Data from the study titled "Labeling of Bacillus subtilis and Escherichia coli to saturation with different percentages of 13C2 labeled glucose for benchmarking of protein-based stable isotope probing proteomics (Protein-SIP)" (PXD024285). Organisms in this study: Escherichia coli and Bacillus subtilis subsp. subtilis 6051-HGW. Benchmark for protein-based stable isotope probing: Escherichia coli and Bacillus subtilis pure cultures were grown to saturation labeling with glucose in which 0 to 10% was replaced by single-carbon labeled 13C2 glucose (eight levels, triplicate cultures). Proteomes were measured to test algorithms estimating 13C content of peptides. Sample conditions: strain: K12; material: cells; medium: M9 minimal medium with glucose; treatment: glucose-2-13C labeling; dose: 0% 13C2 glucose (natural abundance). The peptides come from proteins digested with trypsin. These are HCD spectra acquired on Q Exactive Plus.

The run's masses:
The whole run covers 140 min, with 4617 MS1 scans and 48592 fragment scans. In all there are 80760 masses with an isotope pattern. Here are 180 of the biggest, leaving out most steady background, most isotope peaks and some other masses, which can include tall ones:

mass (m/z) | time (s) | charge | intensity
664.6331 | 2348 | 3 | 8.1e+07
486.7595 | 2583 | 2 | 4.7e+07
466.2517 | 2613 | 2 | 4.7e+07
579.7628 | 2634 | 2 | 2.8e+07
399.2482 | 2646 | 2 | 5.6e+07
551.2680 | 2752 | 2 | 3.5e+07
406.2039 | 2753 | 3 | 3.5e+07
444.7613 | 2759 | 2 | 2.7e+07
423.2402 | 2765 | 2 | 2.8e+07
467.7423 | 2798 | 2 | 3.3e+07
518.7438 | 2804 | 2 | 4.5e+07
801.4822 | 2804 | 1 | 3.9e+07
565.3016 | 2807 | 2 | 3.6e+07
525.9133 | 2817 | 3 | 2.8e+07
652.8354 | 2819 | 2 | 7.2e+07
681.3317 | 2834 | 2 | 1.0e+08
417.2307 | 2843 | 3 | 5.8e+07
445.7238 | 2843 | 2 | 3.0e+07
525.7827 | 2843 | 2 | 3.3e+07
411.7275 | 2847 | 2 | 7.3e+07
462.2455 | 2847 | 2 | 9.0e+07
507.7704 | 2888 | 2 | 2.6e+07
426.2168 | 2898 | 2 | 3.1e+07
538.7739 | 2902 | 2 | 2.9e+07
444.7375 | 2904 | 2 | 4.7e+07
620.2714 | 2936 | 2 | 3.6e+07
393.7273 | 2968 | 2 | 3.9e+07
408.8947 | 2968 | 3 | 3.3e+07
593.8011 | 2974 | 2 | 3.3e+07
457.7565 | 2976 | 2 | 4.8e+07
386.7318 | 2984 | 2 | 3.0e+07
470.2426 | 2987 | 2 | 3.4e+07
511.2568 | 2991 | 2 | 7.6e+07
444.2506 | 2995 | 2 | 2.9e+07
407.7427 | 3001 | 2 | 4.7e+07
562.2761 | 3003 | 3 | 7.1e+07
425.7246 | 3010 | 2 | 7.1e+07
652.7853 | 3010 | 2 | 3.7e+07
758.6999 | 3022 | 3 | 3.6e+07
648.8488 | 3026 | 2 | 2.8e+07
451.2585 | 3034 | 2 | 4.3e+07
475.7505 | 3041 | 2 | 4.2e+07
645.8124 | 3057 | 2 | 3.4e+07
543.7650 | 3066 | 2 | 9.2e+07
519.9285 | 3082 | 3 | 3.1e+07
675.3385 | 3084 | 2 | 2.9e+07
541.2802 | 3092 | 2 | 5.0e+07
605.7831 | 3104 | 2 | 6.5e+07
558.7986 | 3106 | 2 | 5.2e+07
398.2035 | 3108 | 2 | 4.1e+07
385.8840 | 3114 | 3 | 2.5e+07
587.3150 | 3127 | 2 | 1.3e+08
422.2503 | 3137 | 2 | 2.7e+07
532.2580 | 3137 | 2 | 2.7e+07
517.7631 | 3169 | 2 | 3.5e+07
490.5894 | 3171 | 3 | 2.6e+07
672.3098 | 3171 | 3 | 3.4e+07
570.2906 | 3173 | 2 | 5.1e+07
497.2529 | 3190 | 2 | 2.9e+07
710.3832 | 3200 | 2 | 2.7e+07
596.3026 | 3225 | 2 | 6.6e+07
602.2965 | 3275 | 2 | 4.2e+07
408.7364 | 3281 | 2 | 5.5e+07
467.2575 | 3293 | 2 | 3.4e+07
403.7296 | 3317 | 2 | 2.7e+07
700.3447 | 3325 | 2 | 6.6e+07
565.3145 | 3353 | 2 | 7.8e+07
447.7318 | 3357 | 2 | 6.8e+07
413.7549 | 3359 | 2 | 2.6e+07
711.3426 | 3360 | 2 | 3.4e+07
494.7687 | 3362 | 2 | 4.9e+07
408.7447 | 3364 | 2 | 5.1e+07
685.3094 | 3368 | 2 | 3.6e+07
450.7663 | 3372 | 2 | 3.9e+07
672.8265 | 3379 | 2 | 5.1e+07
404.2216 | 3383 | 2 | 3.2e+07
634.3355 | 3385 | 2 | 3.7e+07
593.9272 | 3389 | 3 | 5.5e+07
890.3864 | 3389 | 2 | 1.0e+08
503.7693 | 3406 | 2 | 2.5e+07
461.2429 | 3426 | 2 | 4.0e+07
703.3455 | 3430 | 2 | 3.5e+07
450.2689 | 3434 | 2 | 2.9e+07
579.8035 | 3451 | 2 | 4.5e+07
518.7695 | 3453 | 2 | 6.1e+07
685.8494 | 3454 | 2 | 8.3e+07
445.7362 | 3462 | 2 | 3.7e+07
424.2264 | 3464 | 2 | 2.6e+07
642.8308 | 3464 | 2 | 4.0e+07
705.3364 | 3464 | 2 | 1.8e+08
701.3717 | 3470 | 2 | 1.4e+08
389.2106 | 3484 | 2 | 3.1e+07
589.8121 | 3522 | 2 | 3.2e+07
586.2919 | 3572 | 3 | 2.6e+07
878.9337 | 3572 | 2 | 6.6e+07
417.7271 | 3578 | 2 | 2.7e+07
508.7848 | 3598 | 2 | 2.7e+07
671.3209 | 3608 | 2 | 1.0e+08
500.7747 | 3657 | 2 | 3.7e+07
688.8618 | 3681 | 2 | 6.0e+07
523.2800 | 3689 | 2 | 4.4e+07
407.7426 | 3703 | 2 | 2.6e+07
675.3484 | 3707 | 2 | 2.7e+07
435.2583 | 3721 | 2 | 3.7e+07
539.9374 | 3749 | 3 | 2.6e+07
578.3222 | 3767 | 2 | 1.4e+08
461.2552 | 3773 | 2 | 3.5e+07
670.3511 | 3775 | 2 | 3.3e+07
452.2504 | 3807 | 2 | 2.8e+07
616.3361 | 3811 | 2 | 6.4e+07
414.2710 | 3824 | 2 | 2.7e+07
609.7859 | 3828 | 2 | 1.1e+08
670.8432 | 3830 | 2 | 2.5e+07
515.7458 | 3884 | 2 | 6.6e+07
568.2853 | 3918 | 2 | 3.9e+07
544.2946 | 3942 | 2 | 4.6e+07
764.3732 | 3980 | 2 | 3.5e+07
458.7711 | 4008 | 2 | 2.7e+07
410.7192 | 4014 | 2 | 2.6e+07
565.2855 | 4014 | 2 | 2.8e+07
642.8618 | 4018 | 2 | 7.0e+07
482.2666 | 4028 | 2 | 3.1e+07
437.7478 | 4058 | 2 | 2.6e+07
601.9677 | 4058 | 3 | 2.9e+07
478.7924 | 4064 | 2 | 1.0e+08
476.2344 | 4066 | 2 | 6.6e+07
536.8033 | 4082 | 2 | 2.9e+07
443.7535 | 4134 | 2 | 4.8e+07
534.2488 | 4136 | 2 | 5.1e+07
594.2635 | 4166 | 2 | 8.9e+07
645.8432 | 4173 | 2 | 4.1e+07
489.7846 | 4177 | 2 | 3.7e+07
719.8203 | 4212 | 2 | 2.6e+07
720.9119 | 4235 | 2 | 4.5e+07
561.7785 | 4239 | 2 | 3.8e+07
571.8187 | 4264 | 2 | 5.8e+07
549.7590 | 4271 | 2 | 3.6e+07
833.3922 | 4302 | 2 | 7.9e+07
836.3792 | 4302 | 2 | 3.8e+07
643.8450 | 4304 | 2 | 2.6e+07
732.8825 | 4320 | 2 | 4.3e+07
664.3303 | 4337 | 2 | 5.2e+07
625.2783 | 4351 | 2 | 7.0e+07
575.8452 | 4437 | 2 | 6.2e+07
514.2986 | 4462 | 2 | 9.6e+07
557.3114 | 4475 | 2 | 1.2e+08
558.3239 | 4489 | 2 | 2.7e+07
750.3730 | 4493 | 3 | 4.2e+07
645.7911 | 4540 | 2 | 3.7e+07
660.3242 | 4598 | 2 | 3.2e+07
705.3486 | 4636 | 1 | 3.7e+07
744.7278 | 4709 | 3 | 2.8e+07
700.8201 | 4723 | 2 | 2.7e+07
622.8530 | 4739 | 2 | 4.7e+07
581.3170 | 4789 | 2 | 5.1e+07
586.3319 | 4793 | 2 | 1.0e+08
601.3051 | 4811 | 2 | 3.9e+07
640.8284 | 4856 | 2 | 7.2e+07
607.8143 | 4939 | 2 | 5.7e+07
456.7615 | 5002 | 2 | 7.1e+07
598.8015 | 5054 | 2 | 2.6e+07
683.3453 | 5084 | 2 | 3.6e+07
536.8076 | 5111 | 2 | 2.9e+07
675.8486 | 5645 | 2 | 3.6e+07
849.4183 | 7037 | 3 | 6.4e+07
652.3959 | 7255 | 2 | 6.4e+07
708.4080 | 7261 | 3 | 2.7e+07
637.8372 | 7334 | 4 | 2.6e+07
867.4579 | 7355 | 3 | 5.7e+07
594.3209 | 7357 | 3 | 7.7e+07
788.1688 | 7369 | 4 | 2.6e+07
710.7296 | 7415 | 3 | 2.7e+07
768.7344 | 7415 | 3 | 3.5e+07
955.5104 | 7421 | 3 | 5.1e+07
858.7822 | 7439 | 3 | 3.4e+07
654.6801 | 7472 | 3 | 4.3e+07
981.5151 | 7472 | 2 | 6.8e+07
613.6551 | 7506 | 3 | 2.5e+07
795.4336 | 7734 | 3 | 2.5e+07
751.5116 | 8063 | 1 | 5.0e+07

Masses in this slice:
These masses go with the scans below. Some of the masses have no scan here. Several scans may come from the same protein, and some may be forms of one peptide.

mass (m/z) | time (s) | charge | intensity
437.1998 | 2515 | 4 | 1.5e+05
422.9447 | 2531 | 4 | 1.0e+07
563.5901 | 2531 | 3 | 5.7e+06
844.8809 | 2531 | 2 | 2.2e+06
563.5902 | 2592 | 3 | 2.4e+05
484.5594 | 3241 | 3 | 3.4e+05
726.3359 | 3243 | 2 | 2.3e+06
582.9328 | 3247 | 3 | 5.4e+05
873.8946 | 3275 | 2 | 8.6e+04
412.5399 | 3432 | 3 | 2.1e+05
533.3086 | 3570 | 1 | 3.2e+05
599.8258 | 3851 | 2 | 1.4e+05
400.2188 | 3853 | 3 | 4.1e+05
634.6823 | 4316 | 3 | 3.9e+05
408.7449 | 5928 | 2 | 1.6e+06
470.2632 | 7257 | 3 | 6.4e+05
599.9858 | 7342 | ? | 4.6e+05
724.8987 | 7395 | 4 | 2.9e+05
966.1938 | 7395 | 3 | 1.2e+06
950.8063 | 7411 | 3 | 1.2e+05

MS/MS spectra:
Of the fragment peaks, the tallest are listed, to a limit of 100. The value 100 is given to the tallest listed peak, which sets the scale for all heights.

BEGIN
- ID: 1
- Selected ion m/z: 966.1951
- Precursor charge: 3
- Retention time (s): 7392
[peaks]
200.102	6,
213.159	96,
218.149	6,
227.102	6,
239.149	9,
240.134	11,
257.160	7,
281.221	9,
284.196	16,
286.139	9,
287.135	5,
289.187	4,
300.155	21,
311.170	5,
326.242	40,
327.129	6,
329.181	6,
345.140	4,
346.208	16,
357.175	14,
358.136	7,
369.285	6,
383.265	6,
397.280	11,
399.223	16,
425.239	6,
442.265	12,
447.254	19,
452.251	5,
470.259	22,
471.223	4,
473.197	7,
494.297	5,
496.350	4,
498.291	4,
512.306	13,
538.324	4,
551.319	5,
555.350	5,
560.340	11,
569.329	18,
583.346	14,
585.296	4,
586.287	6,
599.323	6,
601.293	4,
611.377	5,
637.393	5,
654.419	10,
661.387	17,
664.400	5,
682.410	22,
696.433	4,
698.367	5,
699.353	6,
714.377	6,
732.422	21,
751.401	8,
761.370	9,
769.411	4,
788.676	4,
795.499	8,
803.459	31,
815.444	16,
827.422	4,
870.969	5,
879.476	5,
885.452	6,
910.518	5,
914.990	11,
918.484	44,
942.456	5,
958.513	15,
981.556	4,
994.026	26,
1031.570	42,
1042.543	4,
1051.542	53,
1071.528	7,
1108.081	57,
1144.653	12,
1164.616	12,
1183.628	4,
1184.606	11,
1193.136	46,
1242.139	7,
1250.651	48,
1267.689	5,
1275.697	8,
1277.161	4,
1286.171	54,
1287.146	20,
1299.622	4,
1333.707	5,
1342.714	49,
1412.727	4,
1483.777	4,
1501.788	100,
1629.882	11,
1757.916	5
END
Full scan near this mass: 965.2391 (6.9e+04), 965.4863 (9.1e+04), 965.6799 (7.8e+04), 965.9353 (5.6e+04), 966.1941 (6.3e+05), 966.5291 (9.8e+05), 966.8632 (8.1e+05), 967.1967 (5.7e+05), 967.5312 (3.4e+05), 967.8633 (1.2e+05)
Peptide matches:
  LVLADGLIDASAQKPEMIIDAATLTGAAK (99%)
Peak labels: 200.102 AQ internal | 213.159 b2 | 218.149 y2 | 227.102 PE internal | 257.160 QK internal | 284.196 VLA internal | 286.139 DGL internal | 287.135 SAQ internal | 289.187 y3 | 300.155 LAD internal | 326.242 b3 | 329.181 y4-NH3 | 345.140 DASA internal | 346.208 y4 | 357.175 LADG internal | 369.285 a4 | 397.280 b4 | 399.223 VLAD internal | 447.254 y5 | 471.223 PEMI internal | 494.297 b5-H2O | 512.306 b5 | 551.319 b6-H2O | 560.340 y6 | 569.329 b6 | 654.419 a7 | 661.387 y7 | 664.400 b7-H2O | 682.410 b7 | 732.422 y8 | 751.401 y15^2 | 795.499 b8 | 803.459 y9 | 815.444 y16^2 | 870.969 y17-NH3^2 | 879.476 y17^2 | 910.518 b9 | 914.990 y18^2 | 918.484 y10 | 958.513 y19^2 | 981.556 b10 | 994.026 y20^2 | 1031.570 y11 | 1042.543 y21-H2O^2 | 1051.542 y21^2 | 1108.081 y22^2 | 1144.653 y12 | 1164.616 y23^2 | 1193.136 y24^2 | 1242.139 y25-NH3^2 | 1250.651 y25^2 | 1267.689 b13 | 1275.697 y13 | 1277.161 y26-H2O^2 | 1286.171 y26^2 | 1333.707 y27-H2O^2 | 1342.714 y27^2 | 1483.777 y15-H2O | 1501.788 y15 | 1629.882 y16

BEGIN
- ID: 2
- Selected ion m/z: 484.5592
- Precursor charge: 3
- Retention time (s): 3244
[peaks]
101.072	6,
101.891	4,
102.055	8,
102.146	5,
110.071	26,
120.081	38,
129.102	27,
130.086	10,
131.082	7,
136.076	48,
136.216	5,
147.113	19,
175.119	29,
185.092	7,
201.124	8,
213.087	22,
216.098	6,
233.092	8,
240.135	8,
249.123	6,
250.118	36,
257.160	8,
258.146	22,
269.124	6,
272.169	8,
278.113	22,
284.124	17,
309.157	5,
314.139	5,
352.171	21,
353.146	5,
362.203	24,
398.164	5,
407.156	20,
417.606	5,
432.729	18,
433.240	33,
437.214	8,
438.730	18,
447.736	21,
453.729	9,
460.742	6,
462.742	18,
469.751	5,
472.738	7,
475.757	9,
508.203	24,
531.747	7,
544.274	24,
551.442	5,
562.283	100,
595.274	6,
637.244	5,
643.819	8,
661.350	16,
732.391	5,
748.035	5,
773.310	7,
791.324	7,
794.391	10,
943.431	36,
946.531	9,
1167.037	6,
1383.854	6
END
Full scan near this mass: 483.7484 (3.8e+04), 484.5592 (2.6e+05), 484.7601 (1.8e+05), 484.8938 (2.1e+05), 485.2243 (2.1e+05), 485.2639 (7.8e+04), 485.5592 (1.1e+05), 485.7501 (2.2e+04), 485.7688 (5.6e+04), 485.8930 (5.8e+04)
Peptide matches:
  NYETPDAVEASQK (99%)
Peak labels: 101.072 imm(Q) | 102.055 imm(E) | 129.102 y1-H2O | 130.086 y1-NH3 | 136.076 imm(Y) | 147.113 y1 | 185.092 PD-CO internal | 213.087 PD internal | 216.098 SQ internal | 250.118 a2 | 257.160 y2-H2O | 258.146 y2-NH3 | 278.113 b2 | 284.124 PDA internal | 362.203 y3 | 407.156 b3 | 433.240 y4 | 472.738 y9^2 | 508.203 b4 | 544.274 y5-H2O | 562.283 y5 | 661.350 y6 | 732.391 y7 | 773.310 b7-H2O | 791.324 b7

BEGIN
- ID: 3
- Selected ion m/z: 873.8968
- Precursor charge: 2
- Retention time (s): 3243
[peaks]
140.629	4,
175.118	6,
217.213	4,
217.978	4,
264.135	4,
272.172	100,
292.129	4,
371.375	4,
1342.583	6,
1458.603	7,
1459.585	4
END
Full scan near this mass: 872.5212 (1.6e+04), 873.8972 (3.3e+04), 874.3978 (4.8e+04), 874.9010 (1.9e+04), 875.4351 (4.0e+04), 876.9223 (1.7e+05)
Peptide matches:
  QYLPNHNAGSYDDPR (90%)
Peak labels: 175.118 y1 | 264.135 a2 | 272.172 y2 | 292.129 b2 | 1342.583 y12 | 1458.603 b13-NH3

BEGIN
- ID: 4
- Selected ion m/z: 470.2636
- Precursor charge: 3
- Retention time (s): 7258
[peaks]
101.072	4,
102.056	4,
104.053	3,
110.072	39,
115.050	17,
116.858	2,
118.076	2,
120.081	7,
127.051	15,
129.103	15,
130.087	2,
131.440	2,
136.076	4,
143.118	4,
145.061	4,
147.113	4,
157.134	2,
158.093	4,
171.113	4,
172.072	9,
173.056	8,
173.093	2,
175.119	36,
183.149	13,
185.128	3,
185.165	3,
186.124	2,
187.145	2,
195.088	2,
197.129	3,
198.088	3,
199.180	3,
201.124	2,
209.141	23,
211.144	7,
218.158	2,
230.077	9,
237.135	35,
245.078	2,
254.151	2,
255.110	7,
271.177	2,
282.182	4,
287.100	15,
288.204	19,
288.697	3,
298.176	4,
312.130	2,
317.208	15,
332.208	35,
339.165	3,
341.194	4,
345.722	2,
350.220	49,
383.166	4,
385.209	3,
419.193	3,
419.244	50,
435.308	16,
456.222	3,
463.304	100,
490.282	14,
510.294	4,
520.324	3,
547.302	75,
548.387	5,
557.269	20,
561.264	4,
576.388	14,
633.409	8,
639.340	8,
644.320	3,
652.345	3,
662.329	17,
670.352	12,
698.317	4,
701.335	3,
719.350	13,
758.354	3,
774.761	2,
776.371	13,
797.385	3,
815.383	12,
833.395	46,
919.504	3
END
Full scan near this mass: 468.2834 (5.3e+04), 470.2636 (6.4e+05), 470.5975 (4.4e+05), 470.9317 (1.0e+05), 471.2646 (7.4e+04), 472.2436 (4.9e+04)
Peptide matches:
  HVLIIGGGDGAMLR (99%)
Peak labels: 104.053 imm(M) | 110.072 imm(H) | 115.050 GG internal | 143.118 IG-CO internal | 145.061 GD-CO internal | 158.093 y1-NH3 | 171.113 IG internal | 172.072 GGG internal | 173.056 GD internal | 175.119 y1 | 209.141 a2 | 230.077 GGD internal | 237.135 b2 | 271.177 y2-NH3 | 287.100 GGGD internal | 288.204 y2 | 288.697 b5^2 | 317.208 b6^2 | 332.208 b3-H2O | 345.722 b7^2 | 350.220 b3 | 419.244 y3 | 435.308 a4 | 463.304 b4 | 490.282 y4 | 547.302 y5 | 576.388 b5 | 633.409 b6 | 644.320 y6-H2O | 662.329 y6 | 701.335 y7-H2O | 719.350 y7 | 776.371 y8 | 815.383 y9-H2O | 833.395 y9 | 919.504 b10

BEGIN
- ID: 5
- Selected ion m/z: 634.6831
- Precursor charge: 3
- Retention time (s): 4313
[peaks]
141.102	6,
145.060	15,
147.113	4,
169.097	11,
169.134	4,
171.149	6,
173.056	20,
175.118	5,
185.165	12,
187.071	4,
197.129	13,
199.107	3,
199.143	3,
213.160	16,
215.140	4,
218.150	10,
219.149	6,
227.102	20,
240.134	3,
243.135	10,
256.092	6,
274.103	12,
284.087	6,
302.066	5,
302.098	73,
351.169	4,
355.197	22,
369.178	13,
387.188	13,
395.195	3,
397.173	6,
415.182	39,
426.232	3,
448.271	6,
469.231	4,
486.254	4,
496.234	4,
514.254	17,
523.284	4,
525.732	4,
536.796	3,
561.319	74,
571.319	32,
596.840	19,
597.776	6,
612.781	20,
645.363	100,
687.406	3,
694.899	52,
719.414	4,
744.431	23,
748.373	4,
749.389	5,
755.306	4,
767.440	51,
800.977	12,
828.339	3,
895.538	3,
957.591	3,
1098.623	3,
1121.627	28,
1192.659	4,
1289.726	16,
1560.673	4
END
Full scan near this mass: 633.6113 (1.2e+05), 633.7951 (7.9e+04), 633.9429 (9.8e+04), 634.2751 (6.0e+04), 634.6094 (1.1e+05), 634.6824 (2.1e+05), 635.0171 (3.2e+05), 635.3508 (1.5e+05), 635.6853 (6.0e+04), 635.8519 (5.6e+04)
Peptide matches: not identified

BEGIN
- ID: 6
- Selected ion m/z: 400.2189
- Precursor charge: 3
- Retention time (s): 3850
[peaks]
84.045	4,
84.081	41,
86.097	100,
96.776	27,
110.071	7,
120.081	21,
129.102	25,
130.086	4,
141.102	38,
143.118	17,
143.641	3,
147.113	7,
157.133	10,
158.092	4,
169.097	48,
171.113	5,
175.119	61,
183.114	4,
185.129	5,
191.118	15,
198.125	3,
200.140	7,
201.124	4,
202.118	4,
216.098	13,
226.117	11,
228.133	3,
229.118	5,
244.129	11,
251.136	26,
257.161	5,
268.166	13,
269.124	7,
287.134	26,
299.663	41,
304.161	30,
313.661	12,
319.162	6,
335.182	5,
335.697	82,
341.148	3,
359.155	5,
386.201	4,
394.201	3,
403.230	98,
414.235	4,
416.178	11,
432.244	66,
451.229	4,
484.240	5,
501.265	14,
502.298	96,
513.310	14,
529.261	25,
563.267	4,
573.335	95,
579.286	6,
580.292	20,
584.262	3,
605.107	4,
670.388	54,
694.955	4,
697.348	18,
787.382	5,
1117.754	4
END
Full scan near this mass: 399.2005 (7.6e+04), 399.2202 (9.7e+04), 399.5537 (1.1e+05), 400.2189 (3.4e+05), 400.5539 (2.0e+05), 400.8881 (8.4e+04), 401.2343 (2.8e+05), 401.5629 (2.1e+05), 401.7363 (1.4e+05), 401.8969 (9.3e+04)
Peptide matches:
  N[Deamidated]KDGIPAVVER (98%)
Peak labels: 84.045 imm(E-H2O) | 84.081 imm(K-NH3) | 86.097 imm(L/I) | 141.102 PA-CO internal | 143.118 GI-CO internal | 158.092 y1-NH3 | 169.097 PA internal | 171.113 GI internal | 175.119 y1 | 201.124 VE-CO internal | 202.118 y3^2 | 226.117 b2-H2O | 229.118 VE internal | 244.129 b2 | 268.166 GIP internal | 287.134 y2-NH3 | 304.161 y2 | 313.661 b6^2 | 335.697 y6^2 | 341.148 b3-H2O | 359.155 b3 | 386.201 y3-NH3 | 403.230 y3 | 414.235 KDGI internal | 416.178 b4 | 501.265 a5 | 502.298 y4 | 529.261 b5 | 573.335 y5 | 670.388 y6 | 697.348 b7

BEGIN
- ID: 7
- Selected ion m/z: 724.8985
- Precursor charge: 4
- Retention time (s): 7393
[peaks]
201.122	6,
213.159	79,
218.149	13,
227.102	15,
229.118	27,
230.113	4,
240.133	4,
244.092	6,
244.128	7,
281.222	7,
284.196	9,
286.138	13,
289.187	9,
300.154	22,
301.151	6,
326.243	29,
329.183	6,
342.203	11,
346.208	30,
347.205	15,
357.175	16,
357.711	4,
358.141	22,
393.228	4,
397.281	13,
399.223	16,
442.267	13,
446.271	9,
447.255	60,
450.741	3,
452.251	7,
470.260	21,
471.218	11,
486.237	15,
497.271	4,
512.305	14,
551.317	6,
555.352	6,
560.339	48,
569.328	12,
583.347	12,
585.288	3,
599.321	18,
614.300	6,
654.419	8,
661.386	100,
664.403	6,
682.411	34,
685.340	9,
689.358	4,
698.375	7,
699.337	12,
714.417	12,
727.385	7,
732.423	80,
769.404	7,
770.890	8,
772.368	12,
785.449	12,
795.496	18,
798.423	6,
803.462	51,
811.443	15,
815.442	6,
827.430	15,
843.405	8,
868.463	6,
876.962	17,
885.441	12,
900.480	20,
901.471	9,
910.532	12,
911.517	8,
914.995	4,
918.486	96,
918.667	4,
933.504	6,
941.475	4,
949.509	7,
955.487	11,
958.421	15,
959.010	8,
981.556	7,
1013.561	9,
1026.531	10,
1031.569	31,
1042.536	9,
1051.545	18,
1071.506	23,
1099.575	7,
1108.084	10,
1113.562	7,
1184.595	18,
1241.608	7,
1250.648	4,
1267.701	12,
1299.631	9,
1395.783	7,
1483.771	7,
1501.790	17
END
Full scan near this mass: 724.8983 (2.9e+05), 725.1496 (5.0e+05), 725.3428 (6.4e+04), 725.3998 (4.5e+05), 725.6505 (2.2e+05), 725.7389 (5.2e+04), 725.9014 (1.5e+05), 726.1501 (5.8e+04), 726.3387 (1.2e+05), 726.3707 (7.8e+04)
The same neutral mass as scan 1, at another charge and at about the same time. Shared peaks include scan 1's y10, y11, y15, y16^2, y18^2, y21^2, y22^2 and y25^2.
Peptide matches:
  LVLADGLIDASAQKPEMIIDAATLTGAAK (99%)
Peak labels: 201.122 y2-NH3 | 213.159 b2 | 218.149 y2 | 227.102 PE internal | 229.118 ID internal | 230.113 ASA internal | 244.092 ADG internal | 244.128 AAT internal | 284.196 VLA internal | 286.138 DGL internal | 289.187 y3 | 300.154 LAD internal | 301.151 TGAA internal | 326.243 b3 | 329.183 y4-NH3 | 342.203 LID internal | 346.208 y4 | 357.175 LADG internal | 357.711 y8-H2O^2 | 358.141 PEM internal | 393.228 y9-H2O^2 | 397.281 b4 | 399.223 VLAD internal | 447.255 y5 | 450.741 y10-H2O^2 | 486.237 KPEM internal | 512.305 b5 | 551.317 b6-H2O | 560.339 y6 | 569.328 b6 | 654.419 a7 | 661.386 y7 | 664.403 b7-H2O | 682.411 b7 | 699.337 PEMIID internal | 714.417 y8-H2O | 732.423 y8 | 785.449 y9-H2O | 795.496 b8 | 803.462 y9 | 811.443 b16^2 | 815.442 y16^2 | 876.962 b17^2 | 900.480 y10-H2O | 914.995 y18^2 | 918.486 y10 | 933.504 b18^2 | 949.509 y19-H2O^2 | 981.556 b10 | 1013.561 y11-H2O | 1031.569 y11 | 1042.536 y21-H2O^2 | 1051.545 y21^2 | 1099.575 y22-NH3^2 | 1108.084 y22^2 | 1250.648 y25^2 | 1395.783 b14 | 1483.771 y15-H2O | 1501.790 y15

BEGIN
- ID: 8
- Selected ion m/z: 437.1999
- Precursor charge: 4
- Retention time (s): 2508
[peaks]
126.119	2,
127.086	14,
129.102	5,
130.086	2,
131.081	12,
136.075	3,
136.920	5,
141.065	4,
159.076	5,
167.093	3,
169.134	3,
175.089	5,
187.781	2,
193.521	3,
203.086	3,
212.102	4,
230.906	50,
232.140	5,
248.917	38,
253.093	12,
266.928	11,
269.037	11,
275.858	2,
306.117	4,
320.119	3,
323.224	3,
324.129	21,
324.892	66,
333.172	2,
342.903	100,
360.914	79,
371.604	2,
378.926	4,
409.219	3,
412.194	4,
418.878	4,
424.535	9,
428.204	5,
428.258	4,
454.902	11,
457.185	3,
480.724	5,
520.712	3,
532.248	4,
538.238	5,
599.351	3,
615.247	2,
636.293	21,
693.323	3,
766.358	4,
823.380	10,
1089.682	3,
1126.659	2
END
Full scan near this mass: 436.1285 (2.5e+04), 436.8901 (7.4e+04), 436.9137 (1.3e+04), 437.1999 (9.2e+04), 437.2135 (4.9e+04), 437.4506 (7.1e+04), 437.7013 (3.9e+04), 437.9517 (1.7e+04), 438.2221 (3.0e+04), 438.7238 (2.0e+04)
Peptide matches:
  GTAMNPVDHPH[Carbamidomethyl]GGGEGR (65%)
Peak labels: 131.081 a2 | 141.065 b2-H2O | 159.076 b2 | 212.102 b3-H2O | 232.140 y2 | 412.194 y8^2 | 424.535 y12^3 | 457.185 b5-H2O | 480.724 y9^2 | 532.248 y6 | 538.238 y10^2 | 693.323 y13^2 | 823.380 y8

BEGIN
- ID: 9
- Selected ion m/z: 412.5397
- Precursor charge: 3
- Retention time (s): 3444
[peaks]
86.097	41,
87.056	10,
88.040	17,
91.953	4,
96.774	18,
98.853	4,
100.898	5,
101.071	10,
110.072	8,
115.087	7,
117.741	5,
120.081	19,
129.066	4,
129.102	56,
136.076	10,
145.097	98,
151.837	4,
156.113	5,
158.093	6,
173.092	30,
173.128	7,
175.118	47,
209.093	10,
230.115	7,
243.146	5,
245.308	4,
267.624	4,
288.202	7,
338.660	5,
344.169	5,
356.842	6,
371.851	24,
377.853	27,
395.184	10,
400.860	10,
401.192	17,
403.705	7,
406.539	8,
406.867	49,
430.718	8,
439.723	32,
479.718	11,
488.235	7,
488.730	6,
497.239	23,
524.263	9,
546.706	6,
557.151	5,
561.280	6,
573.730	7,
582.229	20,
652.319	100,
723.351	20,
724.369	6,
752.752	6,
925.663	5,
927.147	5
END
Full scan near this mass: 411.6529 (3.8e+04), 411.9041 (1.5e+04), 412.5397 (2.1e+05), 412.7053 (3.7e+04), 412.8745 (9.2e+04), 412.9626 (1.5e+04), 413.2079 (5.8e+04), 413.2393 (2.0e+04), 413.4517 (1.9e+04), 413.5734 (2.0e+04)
Peptide matches: not identified

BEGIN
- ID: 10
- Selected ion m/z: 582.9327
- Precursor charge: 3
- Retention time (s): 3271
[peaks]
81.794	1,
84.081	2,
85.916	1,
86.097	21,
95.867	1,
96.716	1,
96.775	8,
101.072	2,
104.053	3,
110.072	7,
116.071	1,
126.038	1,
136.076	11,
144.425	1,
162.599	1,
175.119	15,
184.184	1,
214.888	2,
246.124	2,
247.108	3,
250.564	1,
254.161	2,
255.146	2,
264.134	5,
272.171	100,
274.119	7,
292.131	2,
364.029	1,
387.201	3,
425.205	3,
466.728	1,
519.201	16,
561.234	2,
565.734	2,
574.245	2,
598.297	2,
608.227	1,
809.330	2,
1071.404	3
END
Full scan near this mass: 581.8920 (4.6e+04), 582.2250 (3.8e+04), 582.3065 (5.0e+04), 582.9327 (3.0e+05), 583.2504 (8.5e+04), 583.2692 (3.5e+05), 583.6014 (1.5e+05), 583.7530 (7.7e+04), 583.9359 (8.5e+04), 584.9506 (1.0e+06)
The same neutral mass as scan 3, in a different charge state and at about the same time. Recurring here: scan 3's b2, y1 and y2.
Peptide matches:
  QYLPNHNAGSYDDPR (90%)
Peak labels: 86.097 imm(L/I) | 101.072 a1 | 110.072 imm(H) | 136.076 imm(Y) | 175.119 y1 | 254.161 y2-H2O | 255.146 y2-NH3 | 264.134 a2 | 272.171 y2 | 274.119 b2-H2O | 292.131 b2 | 387.201 y3 | 425.205 b7-H2O^2 | 598.297 b5-H2O | 809.330 y7

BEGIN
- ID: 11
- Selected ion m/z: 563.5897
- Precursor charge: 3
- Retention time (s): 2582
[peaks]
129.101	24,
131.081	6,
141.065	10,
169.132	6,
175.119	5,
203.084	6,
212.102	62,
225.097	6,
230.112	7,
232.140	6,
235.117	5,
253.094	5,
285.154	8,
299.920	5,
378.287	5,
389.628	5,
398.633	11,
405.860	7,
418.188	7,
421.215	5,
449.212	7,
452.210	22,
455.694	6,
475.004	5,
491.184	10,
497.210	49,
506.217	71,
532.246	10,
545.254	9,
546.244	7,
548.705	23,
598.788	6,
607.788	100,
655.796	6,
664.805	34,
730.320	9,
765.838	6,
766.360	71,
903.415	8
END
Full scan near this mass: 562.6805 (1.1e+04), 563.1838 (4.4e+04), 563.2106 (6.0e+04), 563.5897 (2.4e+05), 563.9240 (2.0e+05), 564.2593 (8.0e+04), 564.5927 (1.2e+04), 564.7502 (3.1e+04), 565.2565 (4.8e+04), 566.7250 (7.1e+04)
Peptide matches:
  GTAMNPVDHPHGGGEGR (99%)
Peak labels: 131.081 a2 | 141.065 b2-H2O | 175.119 y1 | 203.084 AM internal | 212.102 b3-H2O | 225.097 DH-CO internal | 230.112 b3 | 232.140 y2 | 235.117 HP internal | 253.094 DH internal | 449.212 PVDH internal | 452.210 y9^2 | 532.246 y6 | 598.788 y12-H2O^2 | 607.788 y12^2 | 655.796 b14-H2O^2 | 664.805 b14^2 | 730.320 y14^2 | 765.838 y15^2 | 766.360 y8 | 903.415 y9

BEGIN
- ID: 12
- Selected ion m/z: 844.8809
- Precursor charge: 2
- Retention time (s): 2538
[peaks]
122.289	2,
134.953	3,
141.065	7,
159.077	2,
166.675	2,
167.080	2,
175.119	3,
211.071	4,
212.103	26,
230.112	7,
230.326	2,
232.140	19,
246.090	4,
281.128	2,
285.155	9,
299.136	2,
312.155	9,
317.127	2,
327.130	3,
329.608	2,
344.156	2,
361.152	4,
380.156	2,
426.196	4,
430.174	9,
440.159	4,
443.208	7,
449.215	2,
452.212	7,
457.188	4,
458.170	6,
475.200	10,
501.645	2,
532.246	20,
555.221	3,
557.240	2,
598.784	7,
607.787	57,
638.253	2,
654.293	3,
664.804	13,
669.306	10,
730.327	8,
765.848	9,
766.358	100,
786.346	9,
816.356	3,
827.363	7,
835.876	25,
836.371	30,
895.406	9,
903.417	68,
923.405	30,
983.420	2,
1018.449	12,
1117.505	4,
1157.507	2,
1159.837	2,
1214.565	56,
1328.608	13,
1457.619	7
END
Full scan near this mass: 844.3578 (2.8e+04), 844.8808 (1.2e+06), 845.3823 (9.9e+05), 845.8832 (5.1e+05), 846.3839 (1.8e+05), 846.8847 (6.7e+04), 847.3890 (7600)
The same neutral mass as scan 11, in a different charge state. Recurring here: scan 11's y2, y6, y8, y9, y9^2, y12^2, y14^2 and y15^2.
Peptide matches:
  GTAMNPVDHPHGGGEGR (99%)
Peak labels: 141.065 b2-H2O | 159.077 b2 | 175.119 y1 | 212.103 b3-H2O | 230.112 b3 | 232.140 y2 | 246.090 MN internal | 312.155 PVD internal | 317.127 AMN internal | 344.156 y3-NH3 | 361.152 b4 | 426.196 NPVD internal | 443.208 y9-H2O^2 | 449.215 PVDH internal | 452.212 y9^2 | 457.188 b5-H2O | 458.170 b5-NH3 | 475.200 b5 | 532.246 y6 | 555.221 b6-NH3 | 598.784 y12-H2O^2 | 607.787 y12^2 | 654.293 b7-NH3 | 669.306 y7 | 730.327 y14^2 | 765.848 y15^2 | 766.358 y8 | 786.346 b8 | 835.876 p-H2O^2 | 836.371 p-NH3^2 | 895.406 a9 | 903.417 y9 | 923.405 b9 | 1018.449 y10 | 1117.505 y11 | 1157.507 b11 | 1214.565 y12 | 1328.608 y13 | 1457.619 b15

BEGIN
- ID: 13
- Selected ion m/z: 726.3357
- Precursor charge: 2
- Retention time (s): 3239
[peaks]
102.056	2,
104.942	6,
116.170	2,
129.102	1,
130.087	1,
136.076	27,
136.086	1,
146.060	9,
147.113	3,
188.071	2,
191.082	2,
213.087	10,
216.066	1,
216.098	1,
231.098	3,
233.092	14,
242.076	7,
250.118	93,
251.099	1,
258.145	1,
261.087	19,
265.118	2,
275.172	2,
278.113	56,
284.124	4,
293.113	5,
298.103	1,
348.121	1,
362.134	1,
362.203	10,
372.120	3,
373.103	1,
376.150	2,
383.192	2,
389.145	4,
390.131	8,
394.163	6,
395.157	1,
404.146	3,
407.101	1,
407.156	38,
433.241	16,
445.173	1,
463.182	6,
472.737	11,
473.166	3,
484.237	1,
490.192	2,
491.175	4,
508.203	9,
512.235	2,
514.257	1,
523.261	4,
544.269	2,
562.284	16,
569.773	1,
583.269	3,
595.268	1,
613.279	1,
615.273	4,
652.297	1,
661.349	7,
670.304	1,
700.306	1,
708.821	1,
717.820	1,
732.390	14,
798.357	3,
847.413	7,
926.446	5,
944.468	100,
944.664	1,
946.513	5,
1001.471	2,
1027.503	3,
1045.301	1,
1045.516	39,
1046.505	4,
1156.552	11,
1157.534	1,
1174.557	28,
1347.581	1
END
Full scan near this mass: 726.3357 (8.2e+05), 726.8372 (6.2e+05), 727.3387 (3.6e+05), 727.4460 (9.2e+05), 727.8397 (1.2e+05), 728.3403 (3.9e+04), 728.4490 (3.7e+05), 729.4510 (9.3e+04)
Same neutral mass as scan 2, at another charge and at about the same time. Shared peaks include scan 2's b4, y1, y3, y4, y5, y6, y7 and y9^2.
Peptide matches:
  NYETPDAVEASQK (99%)
Peak labels: 102.056 imm(E) | 129.102 y1-H2O | 130.087 y1-NH3 | 136.076 imm(Y) | 147.113 y1 | 213.087 PD internal | 216.098 SQ internal | 231.098 ET internal | 250.118 a2 | 258.145 y2-NH3 | 261.087 b2-NH3 | 265.118 YE-CO internal | 275.172 y2 | 278.113 b2 | 284.124 PDA internal | 293.113 YE internal | 362.203 y3 | 376.150 YET-H2O internal | 383.192 PDAV internal | 389.145 b3-H2O | 390.131 b3-NH3 | 394.163 YET internal | 407.156 b3 | 433.241 y4 | 472.737 y9^2 | 490.192 b4-H2O | 491.175 b4-NH3 | 508.203 b4 | 512.235 PDAVE internal | 514.257 y10-H2O^2 | 523.261 y10^2 | 544.269 y5-H2O | 562.284 y5 | 583.269 PDAVEA internal | 661.349 y6 | 717.820 p-NH3^2 | 732.390 y7 | 847.413 y8 | 944.468 y9 | 1027.503 y10-H2O | 1045.516 y10 | 1156.552 y11-H2O | 1157.534 y11-NH3 | 1174.557 y11

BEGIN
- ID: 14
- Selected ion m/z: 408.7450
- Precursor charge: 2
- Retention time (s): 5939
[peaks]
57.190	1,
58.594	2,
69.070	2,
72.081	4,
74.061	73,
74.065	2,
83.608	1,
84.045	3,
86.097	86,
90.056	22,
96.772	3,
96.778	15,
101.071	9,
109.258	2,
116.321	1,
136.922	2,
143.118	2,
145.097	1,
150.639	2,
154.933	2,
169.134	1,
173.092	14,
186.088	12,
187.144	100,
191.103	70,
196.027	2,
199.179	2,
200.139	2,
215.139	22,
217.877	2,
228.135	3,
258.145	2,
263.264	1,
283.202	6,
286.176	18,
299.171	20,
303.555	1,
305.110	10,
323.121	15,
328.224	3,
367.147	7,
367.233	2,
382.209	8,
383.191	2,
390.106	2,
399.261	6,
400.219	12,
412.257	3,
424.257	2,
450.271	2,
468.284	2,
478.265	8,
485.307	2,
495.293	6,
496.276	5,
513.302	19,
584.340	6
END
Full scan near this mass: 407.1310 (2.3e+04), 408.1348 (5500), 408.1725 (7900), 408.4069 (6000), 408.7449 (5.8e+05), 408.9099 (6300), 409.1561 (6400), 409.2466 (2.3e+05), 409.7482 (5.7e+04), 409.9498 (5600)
Peptide matches:
  TIANLLTA (99%)
Peak labels: 74.061 a1 | 86.097 imm(L/I) | 90.056 y1 | 173.092 y2-H2O | 186.088 AN internal | 187.144 a2 | 191.103 y2 | 200.139 NL-CO internal | 215.139 b2 | 228.135 NL internal | 286.176 b3 | 299.171 IAN internal | 328.224 LLT internal | 382.209 b4-H2O | 383.191 b4-NH3 | 399.261 y4-H2O | 400.219 b4 | 412.257 IANL internal | 485.307 a5 | 495.293 b5-H2O | 496.276 b5-NH3 | 513.302 b5 | 584.340 y6-H2O

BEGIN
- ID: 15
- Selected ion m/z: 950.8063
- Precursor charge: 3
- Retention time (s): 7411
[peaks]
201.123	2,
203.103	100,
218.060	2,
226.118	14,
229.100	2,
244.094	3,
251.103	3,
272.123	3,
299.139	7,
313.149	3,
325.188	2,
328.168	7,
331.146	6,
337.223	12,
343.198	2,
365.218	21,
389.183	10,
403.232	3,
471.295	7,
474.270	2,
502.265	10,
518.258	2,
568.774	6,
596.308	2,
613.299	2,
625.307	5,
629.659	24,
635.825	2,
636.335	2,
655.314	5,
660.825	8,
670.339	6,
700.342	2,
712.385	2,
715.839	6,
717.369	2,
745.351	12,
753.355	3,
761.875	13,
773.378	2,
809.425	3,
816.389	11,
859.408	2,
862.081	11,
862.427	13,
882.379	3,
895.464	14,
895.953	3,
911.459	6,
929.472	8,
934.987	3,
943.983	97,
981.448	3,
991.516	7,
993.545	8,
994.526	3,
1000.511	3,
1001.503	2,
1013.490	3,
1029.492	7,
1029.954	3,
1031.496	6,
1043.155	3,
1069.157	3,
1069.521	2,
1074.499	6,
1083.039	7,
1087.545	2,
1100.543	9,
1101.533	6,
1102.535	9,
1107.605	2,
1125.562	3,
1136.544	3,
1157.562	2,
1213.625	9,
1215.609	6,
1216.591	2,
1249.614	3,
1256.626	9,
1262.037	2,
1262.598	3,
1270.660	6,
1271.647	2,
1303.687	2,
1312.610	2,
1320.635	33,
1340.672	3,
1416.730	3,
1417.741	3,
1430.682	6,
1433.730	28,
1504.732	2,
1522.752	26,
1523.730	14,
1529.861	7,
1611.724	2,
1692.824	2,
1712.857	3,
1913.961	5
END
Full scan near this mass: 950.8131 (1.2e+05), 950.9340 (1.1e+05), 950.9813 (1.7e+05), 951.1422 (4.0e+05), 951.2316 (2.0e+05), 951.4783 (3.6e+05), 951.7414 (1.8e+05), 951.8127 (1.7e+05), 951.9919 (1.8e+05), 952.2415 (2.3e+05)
Peptide matches:
  YYNPAIHTAAFALPQYLQDALASQPS (80%)
  YYNPAIHTAAFALQPYLQDALASQPS (10%)
Peak labels under the best match: 203.103 y2 | 299.139 a2 | 313.149 y3-H2O | 343.198 ALAS internal | 389.183 PQY internal | 502.265 LPQY internal | 625.307 b11^2 | 660.825 b12^2 | 717.369 b13^2 | 745.351 PQYLQD internal | 859.408 b7 | 911.459 b16^2 | 1013.490 b9-H2O | 1031.496 b9 | 1102.535 b10 | 1249.614 b11 | 1320.635 b12 | 1433.730 b13

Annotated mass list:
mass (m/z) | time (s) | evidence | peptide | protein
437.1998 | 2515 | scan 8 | GTAMNPVDHPH[Carbamidomethyl]GGGEGR (uncertain) | rplB, if the peptide is right
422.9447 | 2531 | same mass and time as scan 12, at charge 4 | GTAMNPVDHPHGGGEGR | rplB
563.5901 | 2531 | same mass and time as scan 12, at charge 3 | GTAMNPVDHPHGGGEGR | rplB
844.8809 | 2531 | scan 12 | GTAMNPVDHPHGGGEGR | rplB
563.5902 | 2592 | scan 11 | GTAMNPVDHPHGGGEGR | rplB
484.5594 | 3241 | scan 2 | NYETPDAVEASQK | suhB
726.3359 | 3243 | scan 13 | NYETPDAVEASQK | suhB
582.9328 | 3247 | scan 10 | QYLPNHNAGSYDDPR | speE
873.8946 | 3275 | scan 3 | QYLPNHNAGSYDDPR | speE
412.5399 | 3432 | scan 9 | unknown | -
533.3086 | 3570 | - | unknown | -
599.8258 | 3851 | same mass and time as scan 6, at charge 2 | N[Deamidated]KDGIPAVVER | rplB
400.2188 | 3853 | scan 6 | N[Deamidated]KDGIPAVVER | rplB
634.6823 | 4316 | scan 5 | unknown | -
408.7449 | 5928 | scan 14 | TIANLLTA | pepB
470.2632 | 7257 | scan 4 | HVLIIGGGDGAMLR | speE
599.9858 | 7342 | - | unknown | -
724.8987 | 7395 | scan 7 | LVLADGLIDASAQKPEMIIDAATLTGAAK | pepB
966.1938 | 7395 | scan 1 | LVLADGLIDASAQKPEMIIDAATLTGAAK | pepB
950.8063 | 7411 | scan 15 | YYNPAIHTAAFALPQYLQDALASQPS (uncertain) | speE, if the peptide is right

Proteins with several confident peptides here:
- Scans 1, 7 and 14: 2 peptides of Peptidase B (pepB, P37095). These scans cover residues 282-310 and 420-427 of its 427 residues.
- Scans 3, 4 and 10: 2 peptides of Polyamine aminopropyltransferase (speE, P09158). These scans cover residues 80-93 and 119-133 of its 288 residues. Scan 15 may belong here too.
- Scans 6, 11 and 12: 2 peptides of Large ribosomal subunit protein uL2 (rplB, P60424). These scans cover residues 70-80 and 222-238 of its 273 residues. Scan 8 may belong here too.